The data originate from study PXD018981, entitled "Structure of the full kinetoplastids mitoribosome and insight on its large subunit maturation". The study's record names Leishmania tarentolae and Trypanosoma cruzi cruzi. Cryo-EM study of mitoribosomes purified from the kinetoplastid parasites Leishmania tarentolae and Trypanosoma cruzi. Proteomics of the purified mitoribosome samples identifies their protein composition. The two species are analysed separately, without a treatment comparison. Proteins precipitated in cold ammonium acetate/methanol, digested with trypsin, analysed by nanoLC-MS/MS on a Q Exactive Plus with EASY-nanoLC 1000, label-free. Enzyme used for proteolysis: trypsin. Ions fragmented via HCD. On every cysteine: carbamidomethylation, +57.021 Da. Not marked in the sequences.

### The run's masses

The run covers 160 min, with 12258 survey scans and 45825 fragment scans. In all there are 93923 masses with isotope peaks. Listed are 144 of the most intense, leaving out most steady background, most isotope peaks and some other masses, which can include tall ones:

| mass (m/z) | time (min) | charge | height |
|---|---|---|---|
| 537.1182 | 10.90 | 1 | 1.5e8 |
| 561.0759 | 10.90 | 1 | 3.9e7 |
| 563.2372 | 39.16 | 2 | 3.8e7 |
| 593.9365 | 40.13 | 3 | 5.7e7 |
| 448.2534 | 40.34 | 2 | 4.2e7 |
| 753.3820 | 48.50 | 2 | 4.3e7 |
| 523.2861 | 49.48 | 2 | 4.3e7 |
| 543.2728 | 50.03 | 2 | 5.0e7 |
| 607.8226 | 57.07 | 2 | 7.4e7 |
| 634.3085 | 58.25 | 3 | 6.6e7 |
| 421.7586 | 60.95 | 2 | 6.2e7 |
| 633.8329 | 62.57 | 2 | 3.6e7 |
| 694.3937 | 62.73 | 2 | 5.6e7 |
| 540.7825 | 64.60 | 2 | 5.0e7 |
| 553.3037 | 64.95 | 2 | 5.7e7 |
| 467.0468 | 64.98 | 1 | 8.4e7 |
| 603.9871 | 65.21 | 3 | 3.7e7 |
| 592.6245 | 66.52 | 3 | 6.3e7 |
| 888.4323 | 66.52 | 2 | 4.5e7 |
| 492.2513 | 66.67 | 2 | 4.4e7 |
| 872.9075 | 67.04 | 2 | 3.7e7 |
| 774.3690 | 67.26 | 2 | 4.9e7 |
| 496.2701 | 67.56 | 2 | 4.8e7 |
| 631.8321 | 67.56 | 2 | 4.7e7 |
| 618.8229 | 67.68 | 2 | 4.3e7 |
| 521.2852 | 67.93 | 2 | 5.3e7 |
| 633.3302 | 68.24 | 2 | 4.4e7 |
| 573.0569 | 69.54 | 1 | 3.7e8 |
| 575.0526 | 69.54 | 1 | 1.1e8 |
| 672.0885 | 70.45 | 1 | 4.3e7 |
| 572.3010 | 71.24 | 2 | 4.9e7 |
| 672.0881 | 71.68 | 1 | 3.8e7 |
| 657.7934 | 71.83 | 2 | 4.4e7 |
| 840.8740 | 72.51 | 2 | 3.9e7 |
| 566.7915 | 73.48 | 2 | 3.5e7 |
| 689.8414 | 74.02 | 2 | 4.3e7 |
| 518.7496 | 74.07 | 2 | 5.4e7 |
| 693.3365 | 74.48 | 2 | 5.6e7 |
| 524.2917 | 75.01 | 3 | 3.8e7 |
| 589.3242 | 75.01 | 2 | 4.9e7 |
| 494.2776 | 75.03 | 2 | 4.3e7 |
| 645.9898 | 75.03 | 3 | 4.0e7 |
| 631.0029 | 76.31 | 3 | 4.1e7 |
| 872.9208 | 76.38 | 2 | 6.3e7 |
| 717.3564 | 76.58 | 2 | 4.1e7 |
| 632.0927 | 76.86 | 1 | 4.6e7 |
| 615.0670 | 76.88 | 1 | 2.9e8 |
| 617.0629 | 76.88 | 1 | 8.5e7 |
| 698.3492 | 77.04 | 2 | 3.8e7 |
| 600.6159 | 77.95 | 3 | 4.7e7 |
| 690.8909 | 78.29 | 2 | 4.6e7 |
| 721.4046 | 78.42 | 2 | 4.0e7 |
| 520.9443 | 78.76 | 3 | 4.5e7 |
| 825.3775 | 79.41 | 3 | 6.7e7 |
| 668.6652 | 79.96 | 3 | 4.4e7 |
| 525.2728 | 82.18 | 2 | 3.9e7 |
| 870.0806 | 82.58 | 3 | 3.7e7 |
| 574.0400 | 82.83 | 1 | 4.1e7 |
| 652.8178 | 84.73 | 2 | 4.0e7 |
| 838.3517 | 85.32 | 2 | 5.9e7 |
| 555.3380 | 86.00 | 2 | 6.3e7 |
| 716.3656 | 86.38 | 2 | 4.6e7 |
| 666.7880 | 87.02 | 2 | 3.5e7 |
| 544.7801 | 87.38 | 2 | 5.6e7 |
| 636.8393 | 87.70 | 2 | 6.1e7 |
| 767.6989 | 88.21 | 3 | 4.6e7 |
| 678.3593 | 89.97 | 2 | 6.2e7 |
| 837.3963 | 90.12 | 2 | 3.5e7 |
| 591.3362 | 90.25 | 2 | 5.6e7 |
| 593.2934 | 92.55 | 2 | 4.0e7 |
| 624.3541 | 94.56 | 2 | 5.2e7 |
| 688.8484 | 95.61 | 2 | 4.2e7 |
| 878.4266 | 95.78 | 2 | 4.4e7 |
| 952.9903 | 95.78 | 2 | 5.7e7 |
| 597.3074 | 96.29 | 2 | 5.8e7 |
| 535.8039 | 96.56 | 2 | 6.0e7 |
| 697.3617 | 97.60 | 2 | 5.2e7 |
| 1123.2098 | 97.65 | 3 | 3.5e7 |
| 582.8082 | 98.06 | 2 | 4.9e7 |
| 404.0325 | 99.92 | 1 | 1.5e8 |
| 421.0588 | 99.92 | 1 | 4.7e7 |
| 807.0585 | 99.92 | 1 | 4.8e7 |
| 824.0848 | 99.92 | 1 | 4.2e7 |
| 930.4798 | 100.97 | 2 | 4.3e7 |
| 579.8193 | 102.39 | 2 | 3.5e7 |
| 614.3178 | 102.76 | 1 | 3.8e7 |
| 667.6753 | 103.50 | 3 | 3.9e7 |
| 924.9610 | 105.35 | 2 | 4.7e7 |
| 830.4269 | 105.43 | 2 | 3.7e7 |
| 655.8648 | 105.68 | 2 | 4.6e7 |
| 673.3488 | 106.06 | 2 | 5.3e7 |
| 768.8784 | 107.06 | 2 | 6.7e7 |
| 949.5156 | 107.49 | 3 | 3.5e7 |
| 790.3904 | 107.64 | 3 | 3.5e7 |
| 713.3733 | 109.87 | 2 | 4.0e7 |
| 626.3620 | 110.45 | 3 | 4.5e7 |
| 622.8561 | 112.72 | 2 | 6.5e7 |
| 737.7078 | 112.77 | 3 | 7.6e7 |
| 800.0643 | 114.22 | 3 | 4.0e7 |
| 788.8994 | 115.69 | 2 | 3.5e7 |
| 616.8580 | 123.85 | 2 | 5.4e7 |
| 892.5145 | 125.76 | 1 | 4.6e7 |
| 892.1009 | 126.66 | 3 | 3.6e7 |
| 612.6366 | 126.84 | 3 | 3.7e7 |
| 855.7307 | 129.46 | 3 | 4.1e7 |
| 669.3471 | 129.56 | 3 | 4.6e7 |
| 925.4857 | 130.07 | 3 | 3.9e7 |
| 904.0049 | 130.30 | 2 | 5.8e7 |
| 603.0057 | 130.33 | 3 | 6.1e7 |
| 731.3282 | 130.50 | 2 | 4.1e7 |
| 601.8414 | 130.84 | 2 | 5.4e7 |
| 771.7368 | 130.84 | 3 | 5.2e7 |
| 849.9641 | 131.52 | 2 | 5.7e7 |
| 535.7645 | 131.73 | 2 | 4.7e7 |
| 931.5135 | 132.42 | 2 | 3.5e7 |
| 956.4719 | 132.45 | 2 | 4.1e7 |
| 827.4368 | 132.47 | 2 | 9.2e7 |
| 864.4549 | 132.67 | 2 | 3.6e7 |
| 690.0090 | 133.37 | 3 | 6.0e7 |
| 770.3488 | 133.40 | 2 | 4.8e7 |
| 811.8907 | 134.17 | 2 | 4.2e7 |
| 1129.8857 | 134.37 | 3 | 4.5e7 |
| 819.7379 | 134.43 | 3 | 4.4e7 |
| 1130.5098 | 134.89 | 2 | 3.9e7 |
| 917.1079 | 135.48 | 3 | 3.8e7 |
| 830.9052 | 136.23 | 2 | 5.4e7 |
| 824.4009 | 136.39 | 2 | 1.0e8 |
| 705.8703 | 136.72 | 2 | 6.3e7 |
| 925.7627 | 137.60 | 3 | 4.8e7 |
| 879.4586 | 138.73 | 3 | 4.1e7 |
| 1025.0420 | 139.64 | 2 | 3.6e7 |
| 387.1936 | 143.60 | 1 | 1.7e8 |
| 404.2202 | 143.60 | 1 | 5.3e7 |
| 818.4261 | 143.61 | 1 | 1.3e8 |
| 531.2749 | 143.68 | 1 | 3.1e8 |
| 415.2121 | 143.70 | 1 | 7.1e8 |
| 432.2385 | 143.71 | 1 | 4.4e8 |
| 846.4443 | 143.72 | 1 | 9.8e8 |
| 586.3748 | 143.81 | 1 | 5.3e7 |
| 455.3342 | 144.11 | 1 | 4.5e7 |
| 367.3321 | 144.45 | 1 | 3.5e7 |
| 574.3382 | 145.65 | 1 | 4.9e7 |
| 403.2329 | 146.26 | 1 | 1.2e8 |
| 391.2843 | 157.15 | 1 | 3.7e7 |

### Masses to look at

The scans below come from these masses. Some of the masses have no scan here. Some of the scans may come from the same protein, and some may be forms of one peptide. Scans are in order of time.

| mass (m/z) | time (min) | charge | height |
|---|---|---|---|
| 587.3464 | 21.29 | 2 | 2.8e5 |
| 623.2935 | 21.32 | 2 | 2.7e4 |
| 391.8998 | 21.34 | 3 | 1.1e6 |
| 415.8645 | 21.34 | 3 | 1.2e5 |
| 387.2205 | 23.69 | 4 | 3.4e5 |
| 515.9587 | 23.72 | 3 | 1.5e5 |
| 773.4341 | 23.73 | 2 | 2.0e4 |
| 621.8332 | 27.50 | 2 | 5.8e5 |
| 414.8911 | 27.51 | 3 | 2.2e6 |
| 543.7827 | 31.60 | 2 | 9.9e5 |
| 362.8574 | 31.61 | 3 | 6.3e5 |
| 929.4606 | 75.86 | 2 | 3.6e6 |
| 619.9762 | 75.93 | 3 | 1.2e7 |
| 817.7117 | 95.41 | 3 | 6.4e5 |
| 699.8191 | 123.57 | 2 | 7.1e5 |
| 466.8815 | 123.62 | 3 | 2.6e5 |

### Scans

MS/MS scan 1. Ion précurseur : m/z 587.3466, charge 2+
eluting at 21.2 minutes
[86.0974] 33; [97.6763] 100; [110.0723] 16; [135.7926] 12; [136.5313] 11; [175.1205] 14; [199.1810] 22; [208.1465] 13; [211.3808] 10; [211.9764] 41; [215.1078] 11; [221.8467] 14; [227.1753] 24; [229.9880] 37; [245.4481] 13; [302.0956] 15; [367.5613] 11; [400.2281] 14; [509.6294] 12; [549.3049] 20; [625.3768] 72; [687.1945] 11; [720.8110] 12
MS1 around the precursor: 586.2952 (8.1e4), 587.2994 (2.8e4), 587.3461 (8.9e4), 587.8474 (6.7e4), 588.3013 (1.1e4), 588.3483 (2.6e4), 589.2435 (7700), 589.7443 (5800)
Proposed peptides: {"ILANHPKPQR": "80%", "LLANHPKPQR": "10%"}
Leucine and isoleucine cannot be told apart here.
Source protein: Uncharacterized protein (LtaPh_2807600, A0A640KKH6)
Interpreted peaks for the leading candidate: y_1 175.12 | y_3 400.23 | y_5 625.38 | b_2 227.18 | b_5 549.30 | a_2 199.18 | L/I immonium 86.10 | H immonium 110.07

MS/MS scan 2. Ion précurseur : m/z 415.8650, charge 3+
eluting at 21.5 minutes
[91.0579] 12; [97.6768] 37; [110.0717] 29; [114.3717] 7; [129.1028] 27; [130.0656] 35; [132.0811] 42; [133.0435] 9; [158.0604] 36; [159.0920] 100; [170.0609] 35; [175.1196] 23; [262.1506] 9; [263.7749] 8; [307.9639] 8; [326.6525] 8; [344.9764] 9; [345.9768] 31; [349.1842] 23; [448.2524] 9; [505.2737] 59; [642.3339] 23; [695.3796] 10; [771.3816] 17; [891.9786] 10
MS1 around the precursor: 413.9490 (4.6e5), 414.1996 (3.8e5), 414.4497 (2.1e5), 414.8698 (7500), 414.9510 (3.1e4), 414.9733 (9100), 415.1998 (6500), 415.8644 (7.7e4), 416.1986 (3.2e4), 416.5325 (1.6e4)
Proposed peptides: {"WCKEHGVSSR": "99%"}
Source protein: Uncharacterized protein (LtaPh_2807600, A0A640KKH6)
Interpreted peaks: y_1 175.12 | y_2 262.15 | y_3 349.18 | y_4 448.25 | y_5 505.27 | y_6 642.33 | y_7 771.38 | H immonium 110.07 | C(cam) immonium 133.04 | W immonium 159.09

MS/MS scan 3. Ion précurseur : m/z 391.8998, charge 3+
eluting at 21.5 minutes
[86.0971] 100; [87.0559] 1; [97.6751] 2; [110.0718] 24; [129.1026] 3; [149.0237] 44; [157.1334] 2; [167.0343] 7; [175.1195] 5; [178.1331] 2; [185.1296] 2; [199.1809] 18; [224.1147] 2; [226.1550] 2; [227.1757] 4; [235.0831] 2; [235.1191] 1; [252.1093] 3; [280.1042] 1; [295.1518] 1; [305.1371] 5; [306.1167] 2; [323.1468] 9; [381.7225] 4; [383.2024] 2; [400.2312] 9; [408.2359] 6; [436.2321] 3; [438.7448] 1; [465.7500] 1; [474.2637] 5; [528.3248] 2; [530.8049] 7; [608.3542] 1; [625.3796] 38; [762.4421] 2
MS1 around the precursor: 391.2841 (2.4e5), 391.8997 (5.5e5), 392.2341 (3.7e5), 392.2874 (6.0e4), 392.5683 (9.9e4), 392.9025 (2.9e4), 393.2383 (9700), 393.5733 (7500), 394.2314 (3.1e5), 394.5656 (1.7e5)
Proposed peptides: {"ILANHPKPQR": "85%", "LLANHPKPQR": "10%"}
Leucine and isoleucine cannot be told apart here.
Source protein: Uncharacterized protein (LtaPh_2807600, A0A640KKH6)
Interpreted peaks for the leading candidate: y_1 175.12 | y_3 400.23 | y_4 528.32 | y_5 625.38 | y_6 762.44 | y_6++ 381.72 | y_7++ 438.74 | y_8++ 474.26 | y_9++ 530.80 | b_2 227.18 | y_3-NH3 383.20 | y_5-NH3 608.35 | y_8-NH3++ 465.75 | a_2 199.18 | int LA-CO 157.13 | int LA 185.13 | int NH-CO 224.11 | int PK 226.16 | int HP 235.12 | int NH 252.11 | int ANH 323.15 | int LANH 436.23 | L/I immonium 86.10 | N immonium 87.06 | H immonium 110.07

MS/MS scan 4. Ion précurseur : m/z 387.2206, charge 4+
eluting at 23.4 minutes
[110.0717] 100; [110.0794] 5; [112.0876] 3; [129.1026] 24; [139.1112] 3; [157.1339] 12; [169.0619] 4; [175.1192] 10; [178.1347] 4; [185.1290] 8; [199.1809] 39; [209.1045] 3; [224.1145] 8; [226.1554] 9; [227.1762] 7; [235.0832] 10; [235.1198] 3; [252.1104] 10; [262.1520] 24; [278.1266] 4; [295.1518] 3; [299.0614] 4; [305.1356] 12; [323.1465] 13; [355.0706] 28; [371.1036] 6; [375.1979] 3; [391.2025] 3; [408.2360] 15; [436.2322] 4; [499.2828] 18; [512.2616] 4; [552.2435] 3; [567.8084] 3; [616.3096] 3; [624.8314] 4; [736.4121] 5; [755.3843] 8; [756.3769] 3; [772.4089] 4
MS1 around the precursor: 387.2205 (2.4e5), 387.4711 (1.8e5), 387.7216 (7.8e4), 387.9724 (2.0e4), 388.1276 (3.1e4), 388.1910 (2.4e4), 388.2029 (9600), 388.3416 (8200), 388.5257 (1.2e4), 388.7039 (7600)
Compared with scan 3, this peptide measures about 372.18 Da heavier. The peaks in common include scan 3's b_2 and y_1. Moved by the same mass, divided by the ion's charge: scan 3's y_3 to 772.41 (y_6 here), y_6++ to 567.81 (y_9++ here), y_7++ to 624.83 (y_10++ here).
Proposed peptides: {"ILANHPKPQRESR": "85%", "LLANHPKPQRESR": "10%"}
Leucine and isoleucine cannot be told apart here.
Source protein: Uncharacterized protein (LtaPh_2807600, A0A640KKH6)
Interpreted peaks for the leading candidate: y_1 175.12 | y_2 262.15 | y_6 772.41 | y_8++ 499.28 | y_9++ 567.81 | y_10++ 624.83 | b_2 227.18 | y_6-NH3 755.38 | a_2 199.18 | int LA-CO 157.13 | int LA 185.13 | int NH-CO 224.11 | int PK 226.16 | int HP 235.12 | int NH 252.11 | int ANH 323.15 | int LANH 436.23 | int PKPQRE 736.41 | H immonium 110.07 | R-NH3 immonium 112.09

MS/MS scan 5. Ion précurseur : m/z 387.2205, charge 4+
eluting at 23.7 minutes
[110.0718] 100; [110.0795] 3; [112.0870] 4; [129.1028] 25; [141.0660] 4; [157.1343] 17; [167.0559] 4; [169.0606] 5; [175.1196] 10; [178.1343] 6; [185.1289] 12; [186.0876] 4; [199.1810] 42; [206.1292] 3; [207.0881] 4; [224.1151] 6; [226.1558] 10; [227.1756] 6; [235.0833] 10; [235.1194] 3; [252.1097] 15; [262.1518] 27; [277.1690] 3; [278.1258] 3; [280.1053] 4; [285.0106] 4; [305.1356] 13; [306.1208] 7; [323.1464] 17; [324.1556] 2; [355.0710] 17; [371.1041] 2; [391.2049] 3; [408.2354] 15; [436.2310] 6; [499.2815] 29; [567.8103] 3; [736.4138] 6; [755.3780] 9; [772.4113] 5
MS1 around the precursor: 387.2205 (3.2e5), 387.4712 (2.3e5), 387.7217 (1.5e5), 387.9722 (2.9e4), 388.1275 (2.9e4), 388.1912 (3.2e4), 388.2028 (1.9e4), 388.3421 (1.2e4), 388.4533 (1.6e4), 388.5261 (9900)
Same precursor as scan 4 and at about the same time. Shared peaks include scan 4's b_2, y_1, y_2, y_6, y_8++ and y_9++.
Proposed peptides: {"ILANHPKPQRESR": "85%", "LLANHPKPQRESR": "10%"}
Leucine and isoleucine cannot be told apart here.
Source protein: Uncharacterized protein (LtaPh_2807600, A0A640KKH6)
Interpreted peaks for the leading candidate: y_1 175.12 | y_2 262.15 | y_6 772.41 | y_8++ 499.28 | y_9++ 567.81 | b_2 227.18 | y_6-NH3 755.38 | a_2 199.18 | int LA-CO 157.13 | int LA 185.13 | int AN 186.09 | int NH-CO 224.12 | int PK 226.16 | int HP 235.12 | int NH 252.11 | int ANH 323.15 | int LANH 436.23 | int PKPQRE 736.41 | H immonium 110.07 | R-NH3 immonium 112.09

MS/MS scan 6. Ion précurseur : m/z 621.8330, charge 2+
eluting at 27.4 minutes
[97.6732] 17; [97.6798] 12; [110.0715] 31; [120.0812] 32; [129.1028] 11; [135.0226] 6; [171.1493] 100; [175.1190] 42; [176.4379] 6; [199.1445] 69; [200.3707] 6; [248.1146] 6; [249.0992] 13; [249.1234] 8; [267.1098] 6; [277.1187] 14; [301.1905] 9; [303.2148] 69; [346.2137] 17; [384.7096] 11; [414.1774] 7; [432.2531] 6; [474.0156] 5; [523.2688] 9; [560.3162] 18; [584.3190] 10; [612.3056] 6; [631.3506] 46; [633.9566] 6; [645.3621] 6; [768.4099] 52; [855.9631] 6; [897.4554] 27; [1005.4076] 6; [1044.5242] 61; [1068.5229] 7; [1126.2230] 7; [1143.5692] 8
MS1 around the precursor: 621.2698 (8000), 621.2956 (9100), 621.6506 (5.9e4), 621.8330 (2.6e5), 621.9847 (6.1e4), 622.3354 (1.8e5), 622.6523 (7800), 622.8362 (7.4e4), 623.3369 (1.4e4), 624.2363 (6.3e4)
Proposed peptides: {"VVFEHAQEKR": "99%"}
Source protein: Uncharacterized protein (LtaPh_2807600, A0A640KKH6)
Interpreted peaks: y_1 175.12 | y_2 303.21 | y_3 432.25 | y_4 560.32 | y_5 631.35 | y_6 768.41 | y_6++ 384.71 | y_7 897.46 | y_8 1044.52 | b_2 199.14 | b_3 346.21 | b_5 612.31 | a_2 171.15 | a_5 584.32 | int EH-H2O 249.10 | int FE-CO 249.12 | int EH 267.11 | int FE 277.12 | int FEH 414.18 | H immonium 110.07 | F immonium 120.08

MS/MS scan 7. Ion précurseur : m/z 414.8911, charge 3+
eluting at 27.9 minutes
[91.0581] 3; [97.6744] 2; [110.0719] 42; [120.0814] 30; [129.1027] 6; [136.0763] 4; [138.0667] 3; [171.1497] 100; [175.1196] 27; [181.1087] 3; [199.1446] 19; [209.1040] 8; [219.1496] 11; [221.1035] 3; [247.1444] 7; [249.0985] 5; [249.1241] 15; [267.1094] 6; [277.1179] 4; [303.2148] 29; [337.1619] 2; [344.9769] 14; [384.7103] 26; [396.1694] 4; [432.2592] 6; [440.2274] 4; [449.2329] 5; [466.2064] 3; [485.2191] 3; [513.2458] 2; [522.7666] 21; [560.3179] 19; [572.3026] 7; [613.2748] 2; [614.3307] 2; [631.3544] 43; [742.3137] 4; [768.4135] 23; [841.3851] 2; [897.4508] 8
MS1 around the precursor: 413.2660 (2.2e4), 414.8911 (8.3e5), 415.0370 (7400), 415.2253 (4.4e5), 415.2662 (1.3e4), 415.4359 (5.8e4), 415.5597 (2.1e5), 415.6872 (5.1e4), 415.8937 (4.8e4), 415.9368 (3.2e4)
Same neutral mass as scan 6, at another charge and at about the same time. Shared peaks include scan 6's y_1, y_2, y_3, y_4, y_5, y_6, y_6++ and y_7.
Proposed peptides: {"VVFEHAQEKR": "99%"}
Source protein: Uncharacterized protein (LtaPh_2807600, A0A640KKH6)
Interpreted peaks: y_1 175.12 | y_2 303.21 | y_3 432.26 | y_4 560.32 | y_5 631.35 | y_6 768.41 | y_6++ 384.71 | y_7 897.45 | y_7++ 449.23 | y_8++ 522.77 | y_9++ 572.30 | b_2 199.14 | y_5-NH3 614.33 | y_7-H2O++ 440.23 | a_2 171.15 | int HA-CO 181.11 | int HA 209.10 | int VF-CO 219.15 | int VF 247.14 | int EH-H2O 249.10 | int FE-CO 249.12 | int EH 267.11 | int FE 277.12 | int HAQ 337.16 | int EHAQ 466.21 | int FEHA 485.22 | int VFEH 513.25 | H immonium 110.07 | F immonium 120.08

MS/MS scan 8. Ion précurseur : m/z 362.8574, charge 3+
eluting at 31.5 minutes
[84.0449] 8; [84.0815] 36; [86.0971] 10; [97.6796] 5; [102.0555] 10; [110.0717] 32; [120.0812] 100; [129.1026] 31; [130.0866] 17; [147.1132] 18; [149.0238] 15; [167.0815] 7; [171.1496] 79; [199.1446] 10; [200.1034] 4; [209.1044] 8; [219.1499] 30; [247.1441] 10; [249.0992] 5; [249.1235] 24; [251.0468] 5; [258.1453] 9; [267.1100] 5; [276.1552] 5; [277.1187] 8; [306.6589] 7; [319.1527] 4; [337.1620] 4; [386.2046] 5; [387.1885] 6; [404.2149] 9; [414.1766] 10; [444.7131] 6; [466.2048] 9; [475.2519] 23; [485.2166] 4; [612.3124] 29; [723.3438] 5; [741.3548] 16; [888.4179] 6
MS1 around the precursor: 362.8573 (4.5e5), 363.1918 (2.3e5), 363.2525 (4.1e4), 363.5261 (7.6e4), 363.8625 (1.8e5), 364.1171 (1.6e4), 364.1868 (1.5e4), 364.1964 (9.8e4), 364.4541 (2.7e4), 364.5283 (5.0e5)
Relative to scan 6, this peptide measures about 156.10 Da lighter. Shared peaks include that scan's b_2 and b_5. Moved by the same mass: scan 6's y_2 to 147.11 (y_1 here), y_3 to 276.16 (y_2 here), y_4 to 404.21 (y_3 here), y_7 to 741.35 (y_6 here), y_8 to 888.42 (y_7 here).
Proposed peptides: {"VVFEHAQEK": "99%"}
Source protein: Uncharacterized protein (LtaPh_2807600, A0A640KKH6)
Interpreted peaks: y_1 147.11 | y_2 276.16 | y_3 404.21 | y_6 741.35 | y_7 888.42 | y_7++ 444.71 | b_2 199.14 | b_4 475.25 | b_5 612.31 | b_5++ 306.66 | y_1-H2O 129.10 | y_1-NH3 130.09 | y_2-H2O 258.15 | y_3-H2O 386.20 | y_3-NH3 387.19 | y_6-H2O 723.34 | a_2 171.15 | int AQ 200.10 | int HA 209.10 | int VF-CO 219.15 | int VF 247.14 | int EH-H2O 249.10 | int FE-CO 249.12 | int EH 267.11 | int FE 277.12 | int HAQ 337.16 | int FEH 414.18 | int EHAQ 466.20 | int FEHA 485.22 | E-H2O immonium 84.04 | K-NH3 immonium 84.08 | E immonium 102.06 | H immonium 110.07 | F immonium 120.08

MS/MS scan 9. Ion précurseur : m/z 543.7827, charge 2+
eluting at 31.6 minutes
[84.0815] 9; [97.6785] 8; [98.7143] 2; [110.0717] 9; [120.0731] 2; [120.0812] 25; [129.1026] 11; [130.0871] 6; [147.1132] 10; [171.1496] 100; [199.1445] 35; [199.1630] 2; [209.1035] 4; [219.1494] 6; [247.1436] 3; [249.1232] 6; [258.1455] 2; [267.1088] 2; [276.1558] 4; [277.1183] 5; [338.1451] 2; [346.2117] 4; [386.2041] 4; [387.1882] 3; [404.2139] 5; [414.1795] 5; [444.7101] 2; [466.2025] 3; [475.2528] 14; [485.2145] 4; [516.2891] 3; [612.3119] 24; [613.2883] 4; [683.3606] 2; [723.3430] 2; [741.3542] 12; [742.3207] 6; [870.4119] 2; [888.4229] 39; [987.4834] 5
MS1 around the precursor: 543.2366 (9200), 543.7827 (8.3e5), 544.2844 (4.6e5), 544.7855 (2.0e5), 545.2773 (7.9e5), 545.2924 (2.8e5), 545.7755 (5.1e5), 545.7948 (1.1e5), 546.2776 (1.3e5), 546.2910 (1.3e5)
Same neutral mass as scan 8, at another charge and at about the same time. The peaks in common include scan 8's b_4, b_5, y_1, y_2, y_3, y_6, y_7 and y_7++.
Proposed peptides: {"VVFEHAQEK": "99%"}
Source protein: Uncharacterized protein (LtaPh_2807600, A0A640KKH6)
Interpreted peaks: y_1 147.11 | y_2 276.16 | y_3 404.21 | y_6 741.35 | y_7 888.42 | y_7++ 444.71 | y_8 987.48 | b_2 199.14 | b_3 346.21 | b_4 475.25 | b_5 612.31 | b_6 683.36 | y_1-H2O 129.10 | y_1-NH3 130.09 | y_2-H2O 258.15 | y_3-H2O 386.20 | y_3-NH3 387.19 | y_6-H2O 723.34 | y_7-H2O 870.41 | a_2 171.15 | int HA 209.10 | int VF-CO 219.15 | int VF 247.14 | int FE-CO 249.12 | int EH 267.11 | int FE 277.12 | int EHA 338.15 | int FEH 414.18 | int EHAQ 466.20 | int FEHA 485.21 | K-NH3 immonium 84.08 | H immonium 110.07 | F immonium 120.08

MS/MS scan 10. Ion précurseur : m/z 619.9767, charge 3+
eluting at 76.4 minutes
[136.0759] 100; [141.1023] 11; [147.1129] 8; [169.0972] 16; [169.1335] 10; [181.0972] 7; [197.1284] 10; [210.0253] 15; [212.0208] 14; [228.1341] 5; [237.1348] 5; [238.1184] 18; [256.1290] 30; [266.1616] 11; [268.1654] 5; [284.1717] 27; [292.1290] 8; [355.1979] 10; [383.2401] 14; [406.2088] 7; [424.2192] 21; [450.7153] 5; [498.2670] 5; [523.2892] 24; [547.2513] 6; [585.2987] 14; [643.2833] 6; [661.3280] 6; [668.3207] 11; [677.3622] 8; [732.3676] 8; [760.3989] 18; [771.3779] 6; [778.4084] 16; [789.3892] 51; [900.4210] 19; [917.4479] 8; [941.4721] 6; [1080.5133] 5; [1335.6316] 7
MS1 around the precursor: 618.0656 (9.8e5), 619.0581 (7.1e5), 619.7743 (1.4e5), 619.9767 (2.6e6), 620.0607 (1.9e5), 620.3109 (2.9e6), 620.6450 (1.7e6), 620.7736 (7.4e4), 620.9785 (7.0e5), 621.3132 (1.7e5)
Proposed peptides: {"VPASPAPGTYQGFSDVHK": "98%"}
Source protein: Uncharacterized protein (LtaPh_2807600, A0A640KKH6)
Interpreted peaks: y_1 147.11 | y_2 284.17 | y_3 383.24 | y_4 498.27 | y_5 585.30 | y_6 732.37 | y_7 789.39 | y_8 917.45 | y_9 1080.51 | y_12 1335.63 | y_12++ 668.32 | b_2 197.13 | b_3 268.17 | b_4 355.20 | b_6 523.29 | b_8 677.36 | b_9 778.41 | b_10 941.47 | y_2-H2O 266.16 | y_7-H2O 771.38 | y_8-NH3 900.42 | y_8-NH3++ 450.72 | b_9-H2O 760.40 | a_2 169.13 | int PA-CO 141.10 | int PA 169.10 | int VH 237.13 | int PAS-H2O 238.12 | int PAS 256.13 | int YQ 292.13 | int PASPA 424.22 | int PGTYQ 547.25 | Y immonium 136.08

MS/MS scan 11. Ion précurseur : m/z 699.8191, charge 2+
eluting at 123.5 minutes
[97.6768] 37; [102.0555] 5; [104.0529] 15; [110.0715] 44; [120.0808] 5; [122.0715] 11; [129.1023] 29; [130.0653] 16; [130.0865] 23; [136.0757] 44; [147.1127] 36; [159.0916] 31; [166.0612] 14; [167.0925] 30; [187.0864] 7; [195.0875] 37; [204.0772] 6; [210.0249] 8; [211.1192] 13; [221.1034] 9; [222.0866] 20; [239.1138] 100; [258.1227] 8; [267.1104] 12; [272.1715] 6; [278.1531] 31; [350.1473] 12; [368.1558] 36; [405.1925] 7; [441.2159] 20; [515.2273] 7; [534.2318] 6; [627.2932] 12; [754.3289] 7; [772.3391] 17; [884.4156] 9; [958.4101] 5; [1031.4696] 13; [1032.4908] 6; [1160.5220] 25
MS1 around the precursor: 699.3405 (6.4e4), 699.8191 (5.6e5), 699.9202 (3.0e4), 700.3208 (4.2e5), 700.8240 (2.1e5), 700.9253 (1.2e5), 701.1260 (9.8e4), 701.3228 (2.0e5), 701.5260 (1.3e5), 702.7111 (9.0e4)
Proposed peptides: {"THEFWAWYMK": "99%"}
Source protein: Uncharacterized protein (LtaPh_2807600, A0A640KKH6)
Interpreted peaks: y_1 147.11 | y_2 278.15 | y_3 441.22 | y_4 627.29 | y_6 884.42 | y_7 1031.47 | y_8 1160.52 | b_2 239.11 | b_3 368.16 | b_4 515.23 | b_6 772.34 | b_7 958.41 | y_1-H2O 129.10 | y_1-NH3 130.09 | b_2-H2O 221.10 | b_3-H2O 350.15 | b_6-H2O 754.33 | a_2 211.12 | int WA 258.12 | int HE 267.11 | int FWA 405.19 | int EFWA 534.23 | E immonium 102.06 | M immonium 104.05 | H immonium 110.07 | F immonium 120.08 | Y immonium 136.08 | W immonium 159.09

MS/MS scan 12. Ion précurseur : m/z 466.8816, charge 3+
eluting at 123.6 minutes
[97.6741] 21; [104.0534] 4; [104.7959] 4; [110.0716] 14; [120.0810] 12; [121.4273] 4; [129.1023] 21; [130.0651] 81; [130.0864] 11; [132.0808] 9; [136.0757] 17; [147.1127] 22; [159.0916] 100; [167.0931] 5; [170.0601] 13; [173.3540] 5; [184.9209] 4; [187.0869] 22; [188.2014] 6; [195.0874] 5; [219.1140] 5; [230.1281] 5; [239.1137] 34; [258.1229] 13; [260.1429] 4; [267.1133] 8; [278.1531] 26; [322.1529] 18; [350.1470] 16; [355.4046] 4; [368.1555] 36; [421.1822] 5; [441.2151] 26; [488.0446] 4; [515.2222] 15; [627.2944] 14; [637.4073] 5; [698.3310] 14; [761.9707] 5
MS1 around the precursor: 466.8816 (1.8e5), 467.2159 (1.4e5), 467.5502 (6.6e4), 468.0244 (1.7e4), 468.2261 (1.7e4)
Same neutral mass as scan 11, in a different charge state and at about the same time. Recurring here: that scan's b_2, b_3, b_4, y_1, y_2, y_3 and y_4.
Proposed peptides: {"THEFWAWYMK": "99%"}
Source protein: Uncharacterized protein (LtaPh_2807600, A0A640KKH6)
Interpreted peaks: y_1 147.11 | y_2 278.15 | y_3 441.22 | y_4 627.29 | y_5 698.33 | b_2 239.11 | b_3 368.16 | b_4 515.22 | y_1-H2O 129.10 | y_1-NH3 130.09 | y_2-H2O 260.14 | b_3-H2O 350.15 | int WA-CO 230.13 | int WA 258.12 | M immonium 104.05 | H immonium 110.07 | F immonium 120.08 | Y immonium 136.08 | W immonium 159.09

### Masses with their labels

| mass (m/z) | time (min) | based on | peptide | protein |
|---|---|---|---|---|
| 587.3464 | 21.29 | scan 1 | ILANHPKPQR (I or L uncertain) | Uncharacterized protein (A0A640KKH6) |
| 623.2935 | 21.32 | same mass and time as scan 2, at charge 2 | WCKEHGVSSR | Uncharacterized protein (A0A640KKH6) |
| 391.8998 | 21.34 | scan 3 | ILANHPKPQR | Uncharacterized protein (A0A640KKH6) |
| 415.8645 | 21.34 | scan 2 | WCKEHGVSSR | Uncharacterized protein (A0A640KKH6) |
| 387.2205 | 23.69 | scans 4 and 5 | ILANHPKPQRESR | Uncharacterized protein (A0A640KKH6) |
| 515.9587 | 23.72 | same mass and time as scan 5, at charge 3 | ILANHPKPQRESR | Uncharacterized protein (A0A640KKH6) |
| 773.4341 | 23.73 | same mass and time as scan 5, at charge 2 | ILANHPKPQRESR | Uncharacterized protein (A0A640KKH6) |
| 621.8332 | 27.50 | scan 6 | VVFEHAQEKR | Uncharacterized protein (A0A640KKH6) |
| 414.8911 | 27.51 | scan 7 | VVFEHAQEKR | Uncharacterized protein (A0A640KKH6) |
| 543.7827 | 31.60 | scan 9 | VVFEHAQEK | Uncharacterized protein (A0A640KKH6) |
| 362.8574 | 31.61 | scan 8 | VVFEHAQEK | Uncharacterized protein (A0A640KKH6) |
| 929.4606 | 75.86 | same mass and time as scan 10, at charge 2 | VPASPAPGTYQGFSDVHK | Uncharacterized protein (A0A640KKH6) |
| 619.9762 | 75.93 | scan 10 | VPASPAPGTYQGFSDVHK | Uncharacterized protein (A0A640KKH6) |
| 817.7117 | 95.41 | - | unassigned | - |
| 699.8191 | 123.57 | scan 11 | THEFWAWYMK | Uncharacterized protein (A0A640KKH6) |
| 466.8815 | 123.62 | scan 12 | THEFWAWYMK | Uncharacterized protein (A0A640KKH6) |

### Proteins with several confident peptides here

- Scans 1, 2, 3, 4, 5, 6, 7, 8, 9, 10, 11 and 12: 7 peptides of Uncharacterized protein (LtaPh_2807600, A0A640KKH6). These scans cover residues 76-106, 117-126, 145-154 and 162-171 of its 185 residues.